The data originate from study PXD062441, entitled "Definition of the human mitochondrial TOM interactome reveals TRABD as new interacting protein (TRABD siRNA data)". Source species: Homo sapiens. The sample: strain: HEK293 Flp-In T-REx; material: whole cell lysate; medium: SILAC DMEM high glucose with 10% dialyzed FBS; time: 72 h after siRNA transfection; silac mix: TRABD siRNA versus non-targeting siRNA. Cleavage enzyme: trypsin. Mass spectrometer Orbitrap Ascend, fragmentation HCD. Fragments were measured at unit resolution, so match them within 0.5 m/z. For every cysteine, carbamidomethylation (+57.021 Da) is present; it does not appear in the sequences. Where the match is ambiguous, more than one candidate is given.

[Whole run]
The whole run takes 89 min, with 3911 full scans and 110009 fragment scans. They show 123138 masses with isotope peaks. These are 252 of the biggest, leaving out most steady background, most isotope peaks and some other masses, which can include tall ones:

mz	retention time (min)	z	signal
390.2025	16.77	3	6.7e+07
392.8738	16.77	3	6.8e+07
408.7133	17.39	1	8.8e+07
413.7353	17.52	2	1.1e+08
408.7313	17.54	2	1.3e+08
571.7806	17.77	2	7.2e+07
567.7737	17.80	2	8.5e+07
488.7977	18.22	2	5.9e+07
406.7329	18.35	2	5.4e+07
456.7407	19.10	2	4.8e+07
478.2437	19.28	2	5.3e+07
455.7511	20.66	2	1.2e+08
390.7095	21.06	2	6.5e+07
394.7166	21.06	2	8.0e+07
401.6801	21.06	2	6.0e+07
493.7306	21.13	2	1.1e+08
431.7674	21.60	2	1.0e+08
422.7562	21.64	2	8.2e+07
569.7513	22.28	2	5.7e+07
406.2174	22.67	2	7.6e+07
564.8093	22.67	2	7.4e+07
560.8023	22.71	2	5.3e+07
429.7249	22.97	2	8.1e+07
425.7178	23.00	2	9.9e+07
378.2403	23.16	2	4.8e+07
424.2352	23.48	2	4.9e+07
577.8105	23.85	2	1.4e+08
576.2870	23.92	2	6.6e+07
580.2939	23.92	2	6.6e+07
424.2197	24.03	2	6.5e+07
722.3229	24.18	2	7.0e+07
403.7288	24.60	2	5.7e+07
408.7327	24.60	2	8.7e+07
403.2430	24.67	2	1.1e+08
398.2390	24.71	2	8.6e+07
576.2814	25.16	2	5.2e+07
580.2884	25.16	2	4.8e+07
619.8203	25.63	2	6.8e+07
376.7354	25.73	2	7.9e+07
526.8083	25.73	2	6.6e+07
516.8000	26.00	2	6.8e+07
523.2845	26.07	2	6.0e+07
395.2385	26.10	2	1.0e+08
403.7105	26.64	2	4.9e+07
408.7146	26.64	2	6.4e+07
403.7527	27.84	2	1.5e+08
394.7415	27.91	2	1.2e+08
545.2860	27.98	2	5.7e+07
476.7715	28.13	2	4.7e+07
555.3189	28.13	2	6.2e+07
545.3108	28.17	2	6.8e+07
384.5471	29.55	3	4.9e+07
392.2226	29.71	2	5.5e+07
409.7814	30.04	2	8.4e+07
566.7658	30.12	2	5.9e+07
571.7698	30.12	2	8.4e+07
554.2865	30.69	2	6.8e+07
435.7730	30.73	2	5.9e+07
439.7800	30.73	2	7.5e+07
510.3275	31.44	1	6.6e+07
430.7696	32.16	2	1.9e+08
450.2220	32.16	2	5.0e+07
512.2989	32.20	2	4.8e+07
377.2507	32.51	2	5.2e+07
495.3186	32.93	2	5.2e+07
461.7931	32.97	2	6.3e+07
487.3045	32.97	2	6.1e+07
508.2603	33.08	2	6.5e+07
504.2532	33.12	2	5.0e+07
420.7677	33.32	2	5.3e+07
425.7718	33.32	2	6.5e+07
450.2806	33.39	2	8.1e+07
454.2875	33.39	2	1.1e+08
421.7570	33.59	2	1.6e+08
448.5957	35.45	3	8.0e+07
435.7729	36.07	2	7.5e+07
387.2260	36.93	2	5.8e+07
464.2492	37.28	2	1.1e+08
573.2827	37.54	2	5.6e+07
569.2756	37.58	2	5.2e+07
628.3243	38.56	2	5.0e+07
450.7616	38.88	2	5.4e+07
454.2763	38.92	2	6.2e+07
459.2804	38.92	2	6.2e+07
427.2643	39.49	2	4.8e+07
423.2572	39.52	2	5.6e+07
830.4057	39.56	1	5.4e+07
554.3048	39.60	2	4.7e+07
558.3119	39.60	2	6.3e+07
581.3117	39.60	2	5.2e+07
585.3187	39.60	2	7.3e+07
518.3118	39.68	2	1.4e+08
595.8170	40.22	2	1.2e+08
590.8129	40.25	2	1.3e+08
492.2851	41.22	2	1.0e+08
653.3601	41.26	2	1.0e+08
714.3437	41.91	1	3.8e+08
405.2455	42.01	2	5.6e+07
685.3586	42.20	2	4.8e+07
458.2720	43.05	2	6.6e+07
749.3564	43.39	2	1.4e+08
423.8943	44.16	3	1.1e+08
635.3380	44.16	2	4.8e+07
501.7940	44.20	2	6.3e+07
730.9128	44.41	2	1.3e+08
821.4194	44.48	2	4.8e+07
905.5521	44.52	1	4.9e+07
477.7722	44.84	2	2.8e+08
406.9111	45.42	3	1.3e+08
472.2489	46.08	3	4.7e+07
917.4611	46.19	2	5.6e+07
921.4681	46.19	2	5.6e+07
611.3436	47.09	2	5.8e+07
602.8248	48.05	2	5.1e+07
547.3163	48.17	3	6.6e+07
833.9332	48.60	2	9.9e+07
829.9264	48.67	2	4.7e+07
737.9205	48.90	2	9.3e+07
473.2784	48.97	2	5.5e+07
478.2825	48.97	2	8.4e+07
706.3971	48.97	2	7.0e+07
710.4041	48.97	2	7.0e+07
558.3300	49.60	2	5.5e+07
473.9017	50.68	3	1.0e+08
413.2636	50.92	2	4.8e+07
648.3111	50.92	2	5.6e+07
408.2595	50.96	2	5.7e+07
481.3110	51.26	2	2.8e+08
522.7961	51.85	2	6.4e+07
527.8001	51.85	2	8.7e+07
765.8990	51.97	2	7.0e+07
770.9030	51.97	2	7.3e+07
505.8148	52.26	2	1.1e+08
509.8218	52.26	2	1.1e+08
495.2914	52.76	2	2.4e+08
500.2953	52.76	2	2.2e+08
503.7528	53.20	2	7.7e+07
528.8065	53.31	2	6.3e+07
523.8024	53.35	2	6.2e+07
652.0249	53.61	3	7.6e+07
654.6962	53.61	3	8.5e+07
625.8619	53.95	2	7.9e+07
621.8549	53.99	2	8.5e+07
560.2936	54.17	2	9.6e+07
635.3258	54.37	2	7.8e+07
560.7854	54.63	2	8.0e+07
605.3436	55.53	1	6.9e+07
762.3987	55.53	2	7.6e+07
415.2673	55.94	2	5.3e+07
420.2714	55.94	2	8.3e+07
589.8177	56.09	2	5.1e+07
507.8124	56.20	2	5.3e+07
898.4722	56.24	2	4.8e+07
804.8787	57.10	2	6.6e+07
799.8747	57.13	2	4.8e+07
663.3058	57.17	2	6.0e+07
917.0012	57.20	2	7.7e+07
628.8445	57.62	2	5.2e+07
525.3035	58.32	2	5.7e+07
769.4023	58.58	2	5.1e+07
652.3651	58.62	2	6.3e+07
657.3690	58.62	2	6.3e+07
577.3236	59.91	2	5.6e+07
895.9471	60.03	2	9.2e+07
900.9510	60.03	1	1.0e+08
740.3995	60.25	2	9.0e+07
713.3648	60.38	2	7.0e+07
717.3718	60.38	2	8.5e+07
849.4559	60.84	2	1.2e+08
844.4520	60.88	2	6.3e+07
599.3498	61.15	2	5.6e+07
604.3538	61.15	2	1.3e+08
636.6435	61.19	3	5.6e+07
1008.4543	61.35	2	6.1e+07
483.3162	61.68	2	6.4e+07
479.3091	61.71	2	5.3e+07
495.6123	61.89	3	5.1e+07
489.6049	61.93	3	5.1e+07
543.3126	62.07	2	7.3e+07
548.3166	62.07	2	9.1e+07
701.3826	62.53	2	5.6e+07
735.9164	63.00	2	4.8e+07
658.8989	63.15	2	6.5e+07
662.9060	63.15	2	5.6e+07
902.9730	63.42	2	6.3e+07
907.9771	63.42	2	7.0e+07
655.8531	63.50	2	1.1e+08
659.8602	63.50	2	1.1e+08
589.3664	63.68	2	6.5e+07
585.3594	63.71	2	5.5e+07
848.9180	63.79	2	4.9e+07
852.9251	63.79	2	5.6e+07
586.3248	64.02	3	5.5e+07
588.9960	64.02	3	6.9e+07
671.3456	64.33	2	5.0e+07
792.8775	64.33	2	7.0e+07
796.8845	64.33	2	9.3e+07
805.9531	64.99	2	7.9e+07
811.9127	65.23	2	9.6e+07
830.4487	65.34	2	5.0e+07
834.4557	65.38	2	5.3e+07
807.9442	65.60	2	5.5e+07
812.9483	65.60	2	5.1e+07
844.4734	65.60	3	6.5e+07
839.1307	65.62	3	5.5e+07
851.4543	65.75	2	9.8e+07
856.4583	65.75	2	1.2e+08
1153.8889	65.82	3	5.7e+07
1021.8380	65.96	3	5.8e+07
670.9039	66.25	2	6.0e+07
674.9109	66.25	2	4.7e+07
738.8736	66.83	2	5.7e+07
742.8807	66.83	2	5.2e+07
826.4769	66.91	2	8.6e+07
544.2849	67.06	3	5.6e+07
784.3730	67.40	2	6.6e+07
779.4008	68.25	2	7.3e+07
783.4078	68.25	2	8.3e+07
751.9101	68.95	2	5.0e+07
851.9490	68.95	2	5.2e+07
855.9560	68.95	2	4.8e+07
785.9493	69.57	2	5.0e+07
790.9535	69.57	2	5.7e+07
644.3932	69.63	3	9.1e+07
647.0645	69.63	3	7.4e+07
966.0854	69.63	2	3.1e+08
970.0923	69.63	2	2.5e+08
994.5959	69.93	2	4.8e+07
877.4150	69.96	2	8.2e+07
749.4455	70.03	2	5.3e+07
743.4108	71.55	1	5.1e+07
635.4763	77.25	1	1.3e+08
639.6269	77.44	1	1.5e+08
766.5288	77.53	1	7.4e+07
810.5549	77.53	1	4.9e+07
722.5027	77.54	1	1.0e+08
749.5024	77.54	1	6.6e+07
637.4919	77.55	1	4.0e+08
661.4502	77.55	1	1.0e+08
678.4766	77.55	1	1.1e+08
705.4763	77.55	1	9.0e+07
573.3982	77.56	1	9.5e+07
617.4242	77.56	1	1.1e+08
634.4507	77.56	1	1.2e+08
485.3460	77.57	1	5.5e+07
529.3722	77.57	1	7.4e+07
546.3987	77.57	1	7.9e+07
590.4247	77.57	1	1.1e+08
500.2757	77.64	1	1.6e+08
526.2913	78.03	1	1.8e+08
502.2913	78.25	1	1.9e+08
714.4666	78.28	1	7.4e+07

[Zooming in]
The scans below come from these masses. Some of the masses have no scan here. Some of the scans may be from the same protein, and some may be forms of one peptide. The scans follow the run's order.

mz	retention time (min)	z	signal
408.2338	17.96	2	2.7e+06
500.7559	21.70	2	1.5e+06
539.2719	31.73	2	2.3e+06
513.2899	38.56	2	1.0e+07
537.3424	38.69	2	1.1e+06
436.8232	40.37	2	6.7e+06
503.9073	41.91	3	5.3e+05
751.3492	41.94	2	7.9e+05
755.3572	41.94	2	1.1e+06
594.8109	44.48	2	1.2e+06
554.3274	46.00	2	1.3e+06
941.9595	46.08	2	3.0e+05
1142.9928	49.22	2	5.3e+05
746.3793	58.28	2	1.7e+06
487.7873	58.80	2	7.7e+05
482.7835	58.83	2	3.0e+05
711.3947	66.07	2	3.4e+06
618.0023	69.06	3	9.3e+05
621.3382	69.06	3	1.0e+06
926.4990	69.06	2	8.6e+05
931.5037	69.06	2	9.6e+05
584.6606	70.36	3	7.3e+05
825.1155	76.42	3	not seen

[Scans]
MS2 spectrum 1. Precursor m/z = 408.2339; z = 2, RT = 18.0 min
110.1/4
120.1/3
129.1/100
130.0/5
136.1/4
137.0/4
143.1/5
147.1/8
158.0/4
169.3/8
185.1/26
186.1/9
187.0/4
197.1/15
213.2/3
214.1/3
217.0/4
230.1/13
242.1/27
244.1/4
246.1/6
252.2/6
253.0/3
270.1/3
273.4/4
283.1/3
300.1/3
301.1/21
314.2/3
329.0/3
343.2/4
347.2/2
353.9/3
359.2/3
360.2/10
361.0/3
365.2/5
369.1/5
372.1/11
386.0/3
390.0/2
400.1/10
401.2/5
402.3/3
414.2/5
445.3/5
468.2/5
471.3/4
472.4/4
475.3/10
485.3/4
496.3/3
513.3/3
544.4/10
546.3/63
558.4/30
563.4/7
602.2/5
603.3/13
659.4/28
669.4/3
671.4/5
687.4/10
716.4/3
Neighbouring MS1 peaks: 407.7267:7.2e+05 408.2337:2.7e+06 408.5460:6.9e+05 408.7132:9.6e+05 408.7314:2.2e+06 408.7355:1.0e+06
Explained peaks:
y1-H2O 129.1
y1 147.1
a2 230.1
y2 246.1
y3 343.2
b3-NH3 369.1
y5 558.4
y6 687.4
Ranking:
- QEKSPVK (likely, 80%)
- NEVGGLVK (long shot, 5%)

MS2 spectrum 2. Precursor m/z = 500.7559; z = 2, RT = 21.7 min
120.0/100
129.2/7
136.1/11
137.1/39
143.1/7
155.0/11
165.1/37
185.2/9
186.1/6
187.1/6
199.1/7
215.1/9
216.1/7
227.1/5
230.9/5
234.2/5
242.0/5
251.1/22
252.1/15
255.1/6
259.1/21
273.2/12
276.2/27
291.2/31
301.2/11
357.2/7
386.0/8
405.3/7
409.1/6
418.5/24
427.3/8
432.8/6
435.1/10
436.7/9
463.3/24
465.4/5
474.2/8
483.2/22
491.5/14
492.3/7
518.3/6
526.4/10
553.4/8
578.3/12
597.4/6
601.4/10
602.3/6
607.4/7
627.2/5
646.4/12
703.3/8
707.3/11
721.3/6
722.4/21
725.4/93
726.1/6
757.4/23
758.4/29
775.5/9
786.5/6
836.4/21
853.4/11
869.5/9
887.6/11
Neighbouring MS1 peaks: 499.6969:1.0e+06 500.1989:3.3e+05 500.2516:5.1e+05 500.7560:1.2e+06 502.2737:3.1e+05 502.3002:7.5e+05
Explained peaks:
y1-H2O 137.1
y1 155.0
b2-NH3 259.1
y2-H2O 273.2
b2 276.2
y2 291.2
b3-H2O 405.3
y7 2+ 427.3
y4 463.3
y5 578.3
y6-H2O 707.3
y6 725.4
y7-NH3 836.4
y7 853.4
Ranking:
- FQFDGDK(+8)K(+8) (near certain, 99%)

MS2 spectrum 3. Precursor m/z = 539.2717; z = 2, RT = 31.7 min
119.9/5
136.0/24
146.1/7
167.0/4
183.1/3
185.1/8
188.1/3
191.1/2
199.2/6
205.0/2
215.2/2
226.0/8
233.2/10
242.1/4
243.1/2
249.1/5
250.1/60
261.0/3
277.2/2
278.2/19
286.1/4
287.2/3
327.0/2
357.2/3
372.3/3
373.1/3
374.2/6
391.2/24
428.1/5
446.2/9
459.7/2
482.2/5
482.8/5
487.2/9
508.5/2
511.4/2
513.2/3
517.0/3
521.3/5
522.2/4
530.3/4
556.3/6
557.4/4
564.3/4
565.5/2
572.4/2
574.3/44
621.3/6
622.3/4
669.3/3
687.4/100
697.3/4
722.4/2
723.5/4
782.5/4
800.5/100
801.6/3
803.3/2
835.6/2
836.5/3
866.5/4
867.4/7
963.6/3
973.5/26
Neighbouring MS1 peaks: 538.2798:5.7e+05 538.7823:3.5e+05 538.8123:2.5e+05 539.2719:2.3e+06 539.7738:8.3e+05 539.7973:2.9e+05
Explained peaks:
imm Y 136.0
y1 185.1
a2 250.1
b2-NH3 261.0
b2 278.2
y2 286.1
b3-H2O 373.1
b3-NH3 374.2
b3 391.2
y3 446.2
b4-NH3 487.2
y4-H2O 556.3
y4 574.3
y5-H2O 669.3
y5 687.4
y6-H2O 782.5
y6 800.5
y6 isotope 801.6
y7 963.6
Ranking:
- NYLLQCTR(+10) (near certain, 99%)

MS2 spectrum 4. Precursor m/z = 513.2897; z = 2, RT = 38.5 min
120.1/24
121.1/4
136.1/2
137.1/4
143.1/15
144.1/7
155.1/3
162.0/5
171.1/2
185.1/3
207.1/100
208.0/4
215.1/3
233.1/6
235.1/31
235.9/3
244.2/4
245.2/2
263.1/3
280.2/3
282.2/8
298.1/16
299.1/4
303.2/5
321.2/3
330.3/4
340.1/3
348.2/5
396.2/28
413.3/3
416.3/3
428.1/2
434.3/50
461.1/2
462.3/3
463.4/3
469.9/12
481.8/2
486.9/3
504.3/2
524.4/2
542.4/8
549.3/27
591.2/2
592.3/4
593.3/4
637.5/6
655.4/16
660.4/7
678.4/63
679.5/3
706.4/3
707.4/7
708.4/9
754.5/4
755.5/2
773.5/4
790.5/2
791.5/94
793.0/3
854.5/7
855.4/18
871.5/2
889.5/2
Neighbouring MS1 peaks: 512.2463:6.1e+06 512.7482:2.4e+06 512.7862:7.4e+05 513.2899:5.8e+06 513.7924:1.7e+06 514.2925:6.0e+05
Explained peaks:
imm F 120.1
y1-H2O 137.1
y1 155.1
a2 207.1
b2 235.1
y2 321.2
b3 348.2
y6 2+ 396.2
y3-H2O 416.3
y3 434.3
y7 2+ 469.9
y4 549.3
b5 592.3
y5-H2O 660.4
y5 678.4
y5 isotope 679.5
y6-H2O 773.5
y6 791.5
b7 871.5
Ranking:
- SFLEDIR(+10)K(+8) (near certain, 99%)

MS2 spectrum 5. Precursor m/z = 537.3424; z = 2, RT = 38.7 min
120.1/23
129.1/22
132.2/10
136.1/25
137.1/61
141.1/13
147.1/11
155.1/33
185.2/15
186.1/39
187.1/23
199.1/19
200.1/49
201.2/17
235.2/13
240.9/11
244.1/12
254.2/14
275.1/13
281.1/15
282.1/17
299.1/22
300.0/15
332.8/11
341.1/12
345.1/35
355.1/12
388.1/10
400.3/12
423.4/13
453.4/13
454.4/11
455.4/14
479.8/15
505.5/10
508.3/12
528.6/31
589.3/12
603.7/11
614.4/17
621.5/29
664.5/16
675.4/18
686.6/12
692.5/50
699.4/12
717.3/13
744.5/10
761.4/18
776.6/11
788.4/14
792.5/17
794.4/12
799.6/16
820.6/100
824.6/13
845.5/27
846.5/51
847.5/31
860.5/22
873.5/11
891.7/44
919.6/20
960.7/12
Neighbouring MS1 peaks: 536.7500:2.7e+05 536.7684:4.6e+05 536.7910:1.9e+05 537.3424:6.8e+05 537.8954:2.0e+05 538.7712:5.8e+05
Explained peaks:
y1-H2O 137.1
y1 155.1
y2 254.2
y4 453.4
b4 508.3
p-H2O 2+ 528.6
b5 621.5
b6-NH3 675.4
b6 692.5
y7-H2O 776.6
b7 820.6
b8 919.6
y8 960.7
Ranking:
- IR(+10)DILAQVK(+8) (near certain, 99%)

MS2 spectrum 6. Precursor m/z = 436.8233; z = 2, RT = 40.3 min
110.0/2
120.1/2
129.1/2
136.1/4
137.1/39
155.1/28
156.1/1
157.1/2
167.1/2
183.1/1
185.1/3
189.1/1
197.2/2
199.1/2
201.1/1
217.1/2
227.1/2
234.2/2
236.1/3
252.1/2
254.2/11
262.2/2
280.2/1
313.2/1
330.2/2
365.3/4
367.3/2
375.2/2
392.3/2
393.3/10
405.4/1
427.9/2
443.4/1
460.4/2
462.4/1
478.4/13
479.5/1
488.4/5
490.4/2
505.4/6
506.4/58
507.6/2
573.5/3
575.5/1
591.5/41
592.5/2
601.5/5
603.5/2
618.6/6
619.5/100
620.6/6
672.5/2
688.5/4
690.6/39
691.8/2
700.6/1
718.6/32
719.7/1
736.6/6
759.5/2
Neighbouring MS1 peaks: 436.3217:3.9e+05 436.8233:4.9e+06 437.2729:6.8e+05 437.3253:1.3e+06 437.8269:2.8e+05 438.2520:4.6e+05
Explained peaks:
y1-H2O 137.1
y1 155.1
y2-H2O 236.1
a2 252.1
y2 254.2
a3 365.3
y3 367.3
b3 393.3
p-H2O 2+ 427.9
a4 478.4
b4-H2O 488.4
b4 506.4
b5-H2O 601.5
b5 619.5
b5 isotope 620.6
b6 718.6
b6 isotope 719.7
Ranking:
- R(+10)IILLVK(+8) (near certain, 99%)

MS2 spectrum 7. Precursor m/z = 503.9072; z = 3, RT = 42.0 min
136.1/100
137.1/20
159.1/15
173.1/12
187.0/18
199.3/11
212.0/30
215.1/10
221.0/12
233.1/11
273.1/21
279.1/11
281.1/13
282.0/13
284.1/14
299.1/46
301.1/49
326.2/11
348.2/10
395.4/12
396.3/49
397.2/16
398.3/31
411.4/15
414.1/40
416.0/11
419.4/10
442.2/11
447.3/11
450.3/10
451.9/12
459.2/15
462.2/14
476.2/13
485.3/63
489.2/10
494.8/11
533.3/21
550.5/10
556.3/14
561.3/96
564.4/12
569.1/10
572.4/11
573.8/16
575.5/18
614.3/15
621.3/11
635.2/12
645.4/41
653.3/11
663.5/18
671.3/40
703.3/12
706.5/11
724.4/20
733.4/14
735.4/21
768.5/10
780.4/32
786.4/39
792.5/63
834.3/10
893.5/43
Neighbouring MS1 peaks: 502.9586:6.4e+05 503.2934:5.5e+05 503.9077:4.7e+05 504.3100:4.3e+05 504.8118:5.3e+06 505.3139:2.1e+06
Explained peaks:
imm Y 136.1
y2 212.0
a2 273.1
y3 299.1
b2 301.1
y4 398.3
b3 414.1
y5 485.3
b4 561.3
y6 614.3
y7 671.3
b5 724.4
y8 786.4
Ranking:
- HYLFYDGESVSGK(+8) (near certain, 99%)

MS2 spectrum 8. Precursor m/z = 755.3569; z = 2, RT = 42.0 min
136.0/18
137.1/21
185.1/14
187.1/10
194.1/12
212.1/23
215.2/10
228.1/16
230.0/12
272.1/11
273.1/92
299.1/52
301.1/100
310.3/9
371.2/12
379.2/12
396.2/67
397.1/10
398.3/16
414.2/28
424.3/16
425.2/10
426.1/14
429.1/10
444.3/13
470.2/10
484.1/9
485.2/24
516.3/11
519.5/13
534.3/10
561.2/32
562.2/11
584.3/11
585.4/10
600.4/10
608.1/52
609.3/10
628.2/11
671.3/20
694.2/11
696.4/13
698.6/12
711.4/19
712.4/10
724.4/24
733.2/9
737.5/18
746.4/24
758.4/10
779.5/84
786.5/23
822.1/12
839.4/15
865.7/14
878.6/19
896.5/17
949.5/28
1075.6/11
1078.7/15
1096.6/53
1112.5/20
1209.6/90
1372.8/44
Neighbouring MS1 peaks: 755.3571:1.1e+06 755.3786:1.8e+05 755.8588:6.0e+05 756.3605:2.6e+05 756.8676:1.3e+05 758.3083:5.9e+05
Same neutral mass as scan 7, at another charge and at about the same time. Recurring here: that scan's b4, b5, y2, y3, y4, y5, y7 and y8.
Explained peaks:
imm Y 136.0
y1-H2O 137.1
y2-H2O 194.1
y2 212.1
a2 273.1
y3 299.1
b2 301.1
b3-H2O 396.2
b3-H2O isotope 397.1
y4 398.3
b3 414.2
y5 485.2
b4 561.2
b4 isotope 562.2
y7 671.3
a5 696.4
b5 724.4
p-H2O 2+ 746.4
y8 786.5
b6 839.4
b7 896.5
y9 949.5
y10 1096.6
b9 1112.5
y11 1209.6
y12 1372.8
Ranking:
- HYLFYDGESVSGK(+8) (near certain, 99%)

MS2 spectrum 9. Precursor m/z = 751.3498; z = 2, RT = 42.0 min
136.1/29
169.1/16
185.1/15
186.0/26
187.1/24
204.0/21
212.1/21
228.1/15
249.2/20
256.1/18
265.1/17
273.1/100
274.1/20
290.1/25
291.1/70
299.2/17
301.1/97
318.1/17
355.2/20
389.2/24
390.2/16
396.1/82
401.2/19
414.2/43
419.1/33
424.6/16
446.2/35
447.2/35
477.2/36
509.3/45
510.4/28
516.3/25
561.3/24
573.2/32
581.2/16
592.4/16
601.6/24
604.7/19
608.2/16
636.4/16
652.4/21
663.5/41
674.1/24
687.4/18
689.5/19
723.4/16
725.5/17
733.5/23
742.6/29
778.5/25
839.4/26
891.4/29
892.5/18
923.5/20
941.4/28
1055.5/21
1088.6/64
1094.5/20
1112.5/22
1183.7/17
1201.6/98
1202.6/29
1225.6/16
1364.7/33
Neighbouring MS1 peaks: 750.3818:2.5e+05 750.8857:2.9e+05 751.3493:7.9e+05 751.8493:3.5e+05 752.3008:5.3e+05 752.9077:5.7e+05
Compared with scan 8, the neutral mass is about 8.01 Da lighter. The peaks in common include scan 8's b2, b3, b4, b6 and b9. Moved by the same mass: scan 8's y2 to 204.0, y3 to 291.1, y4 to 390.2, y5 to 477.2, y7 to 663.5.
Explained peaks:
imm Y 136.1
y2 204.0
a2 273.1
y3 291.1
b2 301.1
y4 390.2
b3-H2O 396.1
b3 414.2
y5 477.2
b4 561.3
y11 2+ 601.6
y7 663.5
p-H2O 2+ 742.6
y8 778.5
b6 839.4
y9 941.4
y10 1088.6
b9-H2O 1094.5
b9 1112.5
y11 1201.6
y11 isotope 1202.6
y12 1364.7
Ranking:
- HYLFYDGESVSGK (near certain, 99%)

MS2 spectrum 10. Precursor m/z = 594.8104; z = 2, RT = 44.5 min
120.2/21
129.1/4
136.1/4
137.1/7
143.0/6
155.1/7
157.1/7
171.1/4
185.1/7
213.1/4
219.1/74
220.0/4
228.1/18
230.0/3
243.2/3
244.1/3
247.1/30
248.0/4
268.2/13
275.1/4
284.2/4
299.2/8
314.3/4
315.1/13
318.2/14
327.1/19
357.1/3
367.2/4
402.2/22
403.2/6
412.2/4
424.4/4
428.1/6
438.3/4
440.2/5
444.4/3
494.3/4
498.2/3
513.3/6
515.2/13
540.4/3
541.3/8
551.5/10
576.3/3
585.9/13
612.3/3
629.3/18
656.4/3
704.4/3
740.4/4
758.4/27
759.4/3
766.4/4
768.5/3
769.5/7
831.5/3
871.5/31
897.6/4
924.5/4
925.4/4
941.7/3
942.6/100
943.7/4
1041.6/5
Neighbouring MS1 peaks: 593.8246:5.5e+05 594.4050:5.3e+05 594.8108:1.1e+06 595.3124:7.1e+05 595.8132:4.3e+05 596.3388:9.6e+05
Explained peaks:
y1-H2O 137.1
y1 155.1
a2 219.1
b2 247.1
y2 315.1
b3 318.2
y3 402.2
y4-NH3 498.2
y4 515.2
p-H2O 2+ 585.9
y5-NH3 612.3
y5 629.3
y6-H2O 740.4
y6 758.4
y6 isotope 759.4
b7-H2O 769.5
y7 871.5
y8-H2O 924.5
y8-NH3 925.4
y8 942.6
y8 isotope 943.7
y9 1041.6
Ranking:
- FVALENISCK(+8) (near certain, 99%)

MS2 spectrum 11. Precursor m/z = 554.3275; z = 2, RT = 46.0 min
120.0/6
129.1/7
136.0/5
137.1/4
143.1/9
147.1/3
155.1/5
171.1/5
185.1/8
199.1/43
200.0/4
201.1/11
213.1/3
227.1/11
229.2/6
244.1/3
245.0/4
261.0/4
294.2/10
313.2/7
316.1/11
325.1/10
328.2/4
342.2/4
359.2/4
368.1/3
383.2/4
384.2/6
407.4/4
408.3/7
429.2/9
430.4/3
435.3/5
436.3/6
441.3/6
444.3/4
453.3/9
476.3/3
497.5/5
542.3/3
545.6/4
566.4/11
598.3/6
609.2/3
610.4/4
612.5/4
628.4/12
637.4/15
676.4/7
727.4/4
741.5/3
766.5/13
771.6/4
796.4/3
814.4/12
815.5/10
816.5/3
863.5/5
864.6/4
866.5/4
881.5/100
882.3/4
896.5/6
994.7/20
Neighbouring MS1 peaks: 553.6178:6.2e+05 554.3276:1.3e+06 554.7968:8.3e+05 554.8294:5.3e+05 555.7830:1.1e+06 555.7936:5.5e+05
Explained peaks:
y1 155.1
a2 199.1
b2 227.1
y3 or b3-NH3 325.1
b3 342.2
y4-H2O 435.3
y4-NH3 436.3
y8 2+ 441.3
y4 or b4-H2O 453.3
b5 542.3
y5 566.4
y6 637.4
y7 766.5
y8-H2O 863.5
y8 881.5
y9 994.7
Ranking:
- LLDEAIQAVK(+8) (near certain, 99%)

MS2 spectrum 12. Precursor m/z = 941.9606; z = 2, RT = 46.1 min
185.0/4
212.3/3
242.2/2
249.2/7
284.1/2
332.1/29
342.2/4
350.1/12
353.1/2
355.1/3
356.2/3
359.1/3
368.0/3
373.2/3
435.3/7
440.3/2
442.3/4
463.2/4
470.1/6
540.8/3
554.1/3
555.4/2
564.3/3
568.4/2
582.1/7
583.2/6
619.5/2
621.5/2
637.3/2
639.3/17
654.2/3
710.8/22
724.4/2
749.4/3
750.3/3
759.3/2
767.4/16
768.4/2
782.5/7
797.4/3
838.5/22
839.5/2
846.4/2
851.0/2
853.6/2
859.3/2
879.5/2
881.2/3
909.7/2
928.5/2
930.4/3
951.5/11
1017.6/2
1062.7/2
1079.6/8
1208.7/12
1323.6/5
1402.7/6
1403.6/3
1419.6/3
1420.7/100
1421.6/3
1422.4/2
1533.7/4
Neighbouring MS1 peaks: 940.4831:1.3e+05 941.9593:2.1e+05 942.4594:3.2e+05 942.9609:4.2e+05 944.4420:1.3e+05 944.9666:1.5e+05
Explained peaks:
y1 185.0
y2 242.2
b3-H2O 332.1
b3 350.1
y3 356.2
a4 435.3
b4 463.2
y5-H2O 564.3
y6 639.3
y13 2+ 710.8
y7-H2O 749.4
y7 767.4
y7 isotope 768.4
y8 838.5
y8 isotope 839.5
y9 951.5
a9 1017.6
y10 1079.6
y11 1208.7
y12 1323.6
y13-H2O 1402.7
y13 1420.7
y13 isotope 1421.6
Ranking:
- VSYIPDEQIAQGPENGR(+10) (near certain, 99%)

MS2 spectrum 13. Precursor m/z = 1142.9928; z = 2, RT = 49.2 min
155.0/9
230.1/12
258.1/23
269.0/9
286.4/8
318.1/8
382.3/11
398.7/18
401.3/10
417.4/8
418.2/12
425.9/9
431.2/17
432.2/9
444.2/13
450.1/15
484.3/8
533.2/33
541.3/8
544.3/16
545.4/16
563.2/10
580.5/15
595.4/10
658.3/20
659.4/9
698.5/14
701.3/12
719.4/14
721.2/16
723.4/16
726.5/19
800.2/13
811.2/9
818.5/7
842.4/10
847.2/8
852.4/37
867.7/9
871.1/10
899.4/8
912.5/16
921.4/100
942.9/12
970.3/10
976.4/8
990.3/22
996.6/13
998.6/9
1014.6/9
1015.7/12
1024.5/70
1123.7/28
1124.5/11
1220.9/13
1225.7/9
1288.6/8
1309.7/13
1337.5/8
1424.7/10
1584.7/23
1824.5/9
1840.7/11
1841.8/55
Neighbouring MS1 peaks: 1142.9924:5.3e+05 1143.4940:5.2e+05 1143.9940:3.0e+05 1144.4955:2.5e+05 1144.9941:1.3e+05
Explained peaks:
a3 230.1
b3 258.1
y3 401.3
b5 444.2
b6 541.3
y5 595.4
b7 701.3
y7 723.4
y8 852.4
y16-H2O 2+ 912.5
y16 2+ 921.4
b18 2+ 942.9
b9 976.4
y18 2+ 1014.6
y10 1024.5
y11 1123.7
y11 isotope 1124.5
y12 1309.7
y13 1424.7
y14 1584.7
y16 1841.8
Ranking:
- VGTGEPCCDWVGDEGAGHFVK(+8) (near certain, 99%)

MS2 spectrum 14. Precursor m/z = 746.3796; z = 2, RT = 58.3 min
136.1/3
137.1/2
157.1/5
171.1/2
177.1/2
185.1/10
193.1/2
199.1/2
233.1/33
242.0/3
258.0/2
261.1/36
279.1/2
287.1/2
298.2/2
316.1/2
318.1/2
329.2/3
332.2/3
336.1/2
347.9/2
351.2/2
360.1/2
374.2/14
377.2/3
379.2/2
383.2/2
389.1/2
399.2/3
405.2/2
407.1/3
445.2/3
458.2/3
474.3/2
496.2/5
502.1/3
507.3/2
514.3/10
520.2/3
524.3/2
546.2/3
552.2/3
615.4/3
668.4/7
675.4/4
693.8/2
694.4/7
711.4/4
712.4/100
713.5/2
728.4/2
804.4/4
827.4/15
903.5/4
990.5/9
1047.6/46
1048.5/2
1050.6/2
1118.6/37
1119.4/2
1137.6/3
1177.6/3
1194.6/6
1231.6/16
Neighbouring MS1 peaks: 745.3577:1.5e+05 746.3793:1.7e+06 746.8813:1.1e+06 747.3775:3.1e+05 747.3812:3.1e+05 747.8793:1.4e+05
Explained peaks:
imm Y 136.1
y1 185.1
a2 233.1
b2 261.1
y2-H2O 298.2
b3 374.2
y3-H2O 399.2
b4 445.2
a5 474.3
y4 514.3
y5 615.4
y6-H2O 694.4
y6 712.4
y6 isotope 713.5
y7 827.4
y8 990.5
y9 1047.6
y9 isotope 1048.5
y10 1118.6
y10 isotope 1119.4
y11 1231.6
Ranking:
- LFLAGYDPTPTMR(+10) (near certain, 99%)

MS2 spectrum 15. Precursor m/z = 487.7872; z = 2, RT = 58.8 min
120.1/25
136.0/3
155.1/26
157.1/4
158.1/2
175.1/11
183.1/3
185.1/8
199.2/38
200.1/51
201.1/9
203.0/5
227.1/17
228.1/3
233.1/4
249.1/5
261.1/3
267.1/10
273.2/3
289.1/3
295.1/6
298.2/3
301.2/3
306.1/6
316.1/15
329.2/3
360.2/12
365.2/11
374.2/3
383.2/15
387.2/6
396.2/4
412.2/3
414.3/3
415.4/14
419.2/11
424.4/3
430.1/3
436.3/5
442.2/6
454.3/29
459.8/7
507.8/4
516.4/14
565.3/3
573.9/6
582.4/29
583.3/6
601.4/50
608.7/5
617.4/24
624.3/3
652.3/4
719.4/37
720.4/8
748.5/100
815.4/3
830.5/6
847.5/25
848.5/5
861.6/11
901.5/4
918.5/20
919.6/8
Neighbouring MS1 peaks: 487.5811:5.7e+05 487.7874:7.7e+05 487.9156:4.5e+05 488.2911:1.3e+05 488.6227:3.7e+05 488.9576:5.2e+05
Explained peaks:
imm F 120.1
y1 185.1
a2 199.2
b2 227.1
y5 2+ 301.2
y3-H2O 365.2
b3 374.2
y3 383.2
y4-H2O 436.3
y4 454.3
y5 601.4
y6 748.5
y7 861.6
Ranking:
- LLFFAPTR(+10) (near certain, 99%)

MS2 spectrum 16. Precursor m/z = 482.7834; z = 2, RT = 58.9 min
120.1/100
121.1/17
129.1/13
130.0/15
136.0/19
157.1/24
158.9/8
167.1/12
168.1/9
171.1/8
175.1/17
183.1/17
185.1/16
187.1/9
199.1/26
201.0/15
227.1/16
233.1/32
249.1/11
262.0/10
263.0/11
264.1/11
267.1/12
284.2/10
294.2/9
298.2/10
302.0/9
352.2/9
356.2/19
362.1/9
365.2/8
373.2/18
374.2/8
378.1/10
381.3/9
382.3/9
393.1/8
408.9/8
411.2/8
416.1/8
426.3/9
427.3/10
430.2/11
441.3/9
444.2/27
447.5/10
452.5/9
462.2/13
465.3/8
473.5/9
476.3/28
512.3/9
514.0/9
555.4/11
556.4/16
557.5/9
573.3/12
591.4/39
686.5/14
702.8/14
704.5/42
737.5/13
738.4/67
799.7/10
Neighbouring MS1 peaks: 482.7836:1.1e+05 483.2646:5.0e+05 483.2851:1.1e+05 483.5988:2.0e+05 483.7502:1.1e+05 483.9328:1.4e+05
Relative to scan 15, this peptide measures about 10.01 Da lighter. Recurring here: that scan's b2 and b3. Shifted by that mass: that scan's y1 to 175.1, y3 to 373.2, y4 to 444.2, y5 to 591.4, y6 to 738.4.
Explained peaks:
imm F 120.1
y1 175.1
a2 199.1
b2 227.1
b3-H2O or y3-NH3 356.2
y3 373.2
b3 374.2
y4 444.2
y5-H2O 573.3
y5 591.4
y6 738.4
Ranking:
- LLFFAPTR (near certain, 99%)

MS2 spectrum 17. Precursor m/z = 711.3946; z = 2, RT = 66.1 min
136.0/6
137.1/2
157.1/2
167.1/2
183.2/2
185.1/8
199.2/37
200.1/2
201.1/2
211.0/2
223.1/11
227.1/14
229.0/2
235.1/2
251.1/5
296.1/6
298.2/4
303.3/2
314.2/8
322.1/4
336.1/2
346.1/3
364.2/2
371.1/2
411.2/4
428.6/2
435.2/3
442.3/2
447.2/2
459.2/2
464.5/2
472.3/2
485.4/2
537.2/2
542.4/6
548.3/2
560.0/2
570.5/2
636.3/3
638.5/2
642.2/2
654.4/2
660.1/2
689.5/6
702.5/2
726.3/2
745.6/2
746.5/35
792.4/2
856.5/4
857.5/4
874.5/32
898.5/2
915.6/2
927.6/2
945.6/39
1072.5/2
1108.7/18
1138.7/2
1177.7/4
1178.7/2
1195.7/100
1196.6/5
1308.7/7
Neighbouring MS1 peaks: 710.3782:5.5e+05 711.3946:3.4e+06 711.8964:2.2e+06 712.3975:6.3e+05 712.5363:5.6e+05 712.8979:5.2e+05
Explained peaks:
imm Y 136.0
y1 185.1
a2 199.2
b2 227.1
y2 298.2
b3 314.2
y3 411.2
b4-H2O 459.2
y4 542.4
y5 689.5
y6 746.5
y7-H2O 856.5
y7-NH3 857.5
y7 874.5
y8 945.6
y9 1108.7
y10-H2O 1177.7
y10-H2O isotope 1178.7
y10 1195.7
y10 isotope 1196.6
y11 1308.7
Ranking:
- IISYAQGFMLLR(+10) (near certain, 99%)

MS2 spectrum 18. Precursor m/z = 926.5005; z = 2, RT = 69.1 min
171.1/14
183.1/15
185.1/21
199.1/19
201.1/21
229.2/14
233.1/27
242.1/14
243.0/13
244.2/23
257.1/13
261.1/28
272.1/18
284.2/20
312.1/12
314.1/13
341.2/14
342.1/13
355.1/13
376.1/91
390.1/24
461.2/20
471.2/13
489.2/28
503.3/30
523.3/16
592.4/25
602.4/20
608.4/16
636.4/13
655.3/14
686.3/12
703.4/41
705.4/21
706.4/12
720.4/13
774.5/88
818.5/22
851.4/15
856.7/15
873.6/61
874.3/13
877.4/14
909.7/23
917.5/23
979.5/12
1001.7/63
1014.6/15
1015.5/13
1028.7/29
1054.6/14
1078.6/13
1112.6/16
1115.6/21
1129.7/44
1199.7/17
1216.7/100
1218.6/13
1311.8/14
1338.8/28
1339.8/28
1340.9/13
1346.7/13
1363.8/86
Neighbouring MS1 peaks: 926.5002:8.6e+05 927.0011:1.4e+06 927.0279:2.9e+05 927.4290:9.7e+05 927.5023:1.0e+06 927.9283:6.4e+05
Explained peaks:
a2 233.1
y2-H2O or b2-NH3 244.2
b2 261.1
b3 376.1
y3 390.1
a4 461.2
b4 489.2
y4 503.3
y5 602.4
a5 608.4
b5 636.4
y6 703.4
b6-H2O 705.4
b6-H2O isotope 706.4
y7 774.5
b7 851.4
y8 873.6
p-H2O 2+ 917.5
b8 979.5
y9 1001.7
b9 1078.6
y10 1129.7
y11 1216.7
y12 1363.8
Ranking:
- LFDIFSQQVATVIQSR (near certain, 99%)

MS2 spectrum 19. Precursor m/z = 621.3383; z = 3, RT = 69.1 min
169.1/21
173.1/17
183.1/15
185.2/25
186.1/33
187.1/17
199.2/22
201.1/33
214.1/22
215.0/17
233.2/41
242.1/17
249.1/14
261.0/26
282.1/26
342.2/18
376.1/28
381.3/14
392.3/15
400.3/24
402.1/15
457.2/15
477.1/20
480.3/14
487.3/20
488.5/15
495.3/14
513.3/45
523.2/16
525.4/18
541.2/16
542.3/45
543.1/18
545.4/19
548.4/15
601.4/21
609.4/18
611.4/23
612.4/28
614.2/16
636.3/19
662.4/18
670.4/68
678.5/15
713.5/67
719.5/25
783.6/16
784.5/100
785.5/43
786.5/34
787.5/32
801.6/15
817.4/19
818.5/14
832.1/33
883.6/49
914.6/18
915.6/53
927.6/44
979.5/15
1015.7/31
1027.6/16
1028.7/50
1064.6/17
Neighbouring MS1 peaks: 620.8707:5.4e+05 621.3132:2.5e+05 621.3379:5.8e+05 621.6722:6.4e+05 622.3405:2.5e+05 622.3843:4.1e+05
Relative to scan 18, this peptide measures about 10.01 Da heavier. Shared peaks include that scan's b3, b5 and b8. Shifted by that mass: scan 18's y3 to 400.3, y4 to 513.3, y5 to 612.4, y6 to 713.5, y7 to 784.5.
Explained peaks:
y1 185.2
a2 233.2
b3 376.1
y3 400.3
y4 513.3
y5 612.4
y11 2+ 614.2
b5 636.3
y12-H2O 2+ 678.5
y6 713.5
y7 784.5
y7 isotope 785.5
y14 2+ 801.6
y8 883.6
b8 979.5
Ranking:
- LFDIFSQQVATVIQSR(+10) (near certain, 98%)

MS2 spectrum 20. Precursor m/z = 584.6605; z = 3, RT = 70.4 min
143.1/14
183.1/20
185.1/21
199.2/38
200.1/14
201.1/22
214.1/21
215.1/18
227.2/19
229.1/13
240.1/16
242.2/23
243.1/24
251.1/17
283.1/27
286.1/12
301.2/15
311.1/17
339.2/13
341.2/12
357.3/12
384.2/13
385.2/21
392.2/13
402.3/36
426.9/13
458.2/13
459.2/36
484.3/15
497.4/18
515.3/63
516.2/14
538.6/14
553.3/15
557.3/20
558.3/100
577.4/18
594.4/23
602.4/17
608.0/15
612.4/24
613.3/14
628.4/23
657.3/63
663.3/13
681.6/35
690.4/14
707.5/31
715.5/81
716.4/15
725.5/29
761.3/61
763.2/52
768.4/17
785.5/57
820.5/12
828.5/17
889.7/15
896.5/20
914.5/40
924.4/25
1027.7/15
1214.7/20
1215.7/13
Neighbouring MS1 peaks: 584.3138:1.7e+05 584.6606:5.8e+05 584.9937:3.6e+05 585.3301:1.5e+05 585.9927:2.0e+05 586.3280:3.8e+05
Explained peaks:
y1 185.1
a2 214.1
b2 242.2
b3 341.2
y3 459.2
b9 2+ 484.3
y4 558.3
b6-H2O 594.4
b6 612.4
y5 657.3
b7 725.5
y6-NH3 768.4
y6 785.5
y7-H2O 896.5
y7 914.5
y8 1027.7
Ranking:
- QIVLTGILEQVVNCR(+10) (near certain, 99%)

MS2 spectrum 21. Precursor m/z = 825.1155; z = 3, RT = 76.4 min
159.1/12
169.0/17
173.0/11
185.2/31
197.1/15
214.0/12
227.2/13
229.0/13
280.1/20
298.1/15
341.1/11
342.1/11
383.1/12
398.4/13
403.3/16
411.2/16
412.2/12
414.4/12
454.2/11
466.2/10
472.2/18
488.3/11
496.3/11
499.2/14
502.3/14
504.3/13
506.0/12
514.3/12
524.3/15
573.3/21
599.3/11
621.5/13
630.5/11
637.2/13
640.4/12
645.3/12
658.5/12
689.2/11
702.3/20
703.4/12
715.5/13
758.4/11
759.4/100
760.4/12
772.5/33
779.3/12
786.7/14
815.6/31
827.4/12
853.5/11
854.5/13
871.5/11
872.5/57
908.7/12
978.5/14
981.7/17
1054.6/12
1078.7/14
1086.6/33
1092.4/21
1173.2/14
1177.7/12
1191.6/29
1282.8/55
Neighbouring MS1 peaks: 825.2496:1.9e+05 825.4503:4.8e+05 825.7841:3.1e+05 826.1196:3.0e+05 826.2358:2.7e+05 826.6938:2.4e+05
Explained peaks:
imm W 159.1
y1 185.2
y3 403.3
b4-H2O 454.2
b4 472.2
y4 502.3
y5 573.3
y6 702.3
y7 759.4
y7 isotope 760.4
b8-H2O or y8-H2O 854.5
y8 or b8 872.5
y10 1086.6
b10 1092.4
b11 1191.6
y12 1282.8
Ranking:
- WTAISALEYGVPVTLIGEAVFAR(+10) (near certain, 99%)

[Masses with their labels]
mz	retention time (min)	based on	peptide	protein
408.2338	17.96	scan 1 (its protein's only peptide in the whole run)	QEKSPVK (uncertain)	TASOR2, if the peptide is right (rests on one peptide)
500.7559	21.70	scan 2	FQFDGDK(+8)K(+8)	PGD
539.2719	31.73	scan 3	NYLLQCTR(+10)	VPS35
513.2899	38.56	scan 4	SFLEDIR(+10)K(+8)	PGD
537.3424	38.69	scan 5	IR(+10)DILAQVK(+8)	IGF2BP1 (or a close relative)
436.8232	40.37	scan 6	R(+10)IILLVK(+8)	PGD
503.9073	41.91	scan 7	HYLFYDGESVSGK(+8)	VPS26A
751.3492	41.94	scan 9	HYLFYDGESVSGK	VPS26A
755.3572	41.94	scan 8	HYLFYDGESVSGK(+8)	VPS26A
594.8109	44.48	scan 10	FVALENISCK(+8)	NPLOC4
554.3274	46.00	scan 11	LLDEAIQAVK(+8)	VPS35
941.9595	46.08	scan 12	VSYIPDEQIAQGPENGR(+10)	IGF2BP1
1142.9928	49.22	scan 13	VGTGEPCCDWVGDEGAGHFVK(+8)	PGD
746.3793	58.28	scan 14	LFLAGYDPTPTMR(+10)	VPS26A
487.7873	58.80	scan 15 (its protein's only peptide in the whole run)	LLFFAPTR(+10)	MCL1 (rests on one peptide)
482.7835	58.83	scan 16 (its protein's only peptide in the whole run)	LLFFAPTR	MCL1 (rests on one peptide)
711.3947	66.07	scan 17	IISYAQGFMLLR(+10)	PGD
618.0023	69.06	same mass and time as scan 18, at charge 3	LFDIFSQQVATVIQSR	VPS35
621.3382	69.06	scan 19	LFDIFSQQVATVIQSR(+10)	VPS35
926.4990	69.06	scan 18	LFDIFSQQVATVIQSR	VPS35
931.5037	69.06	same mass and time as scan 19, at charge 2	LFDIFSQQVATVIQSR(+10)	VPS35
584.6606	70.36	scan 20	QIVLTGILEQVVNCR(+10)	VPS35
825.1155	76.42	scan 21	WTAISALEYGVPVTLIGEAVFAR(+10)	PGD

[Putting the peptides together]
- Scans 2, 4, 6, 13, 17 and 21: 6 peptides of 6-phosphogluconate dehydrogenase, decarboxylating (PGD, P52209). These scans cover residues 70-76, 164-184, 266-288, 310-325 and 332-343 of its 483 residues.
- Scans 3, 11, 18, 19 and 20: 4 peptides of Vacuolar protein sorting-associated protein 35 (VPS35, Q96QK1). These scans cover residues 15-24, 151-158, 240-254 and 324-339 of its 796 residues.
- Scans 5 and 12: 2 peptides of Insulin-like growth factor 2 mRNA-binding protein 1 (IGF2BP1, Q9NZI8). These scans cover residues 151-167 and 553-561 of its 577 residues. 1 of the peptides could also come from a close relative.
- Scans 7, 8, 9 and 14: 2 peptides of Vacuolar protein sorting-associated protein 26A (VPS26A, O75436). These scans cover residues 39-51 and 250-262 of its 327 residues.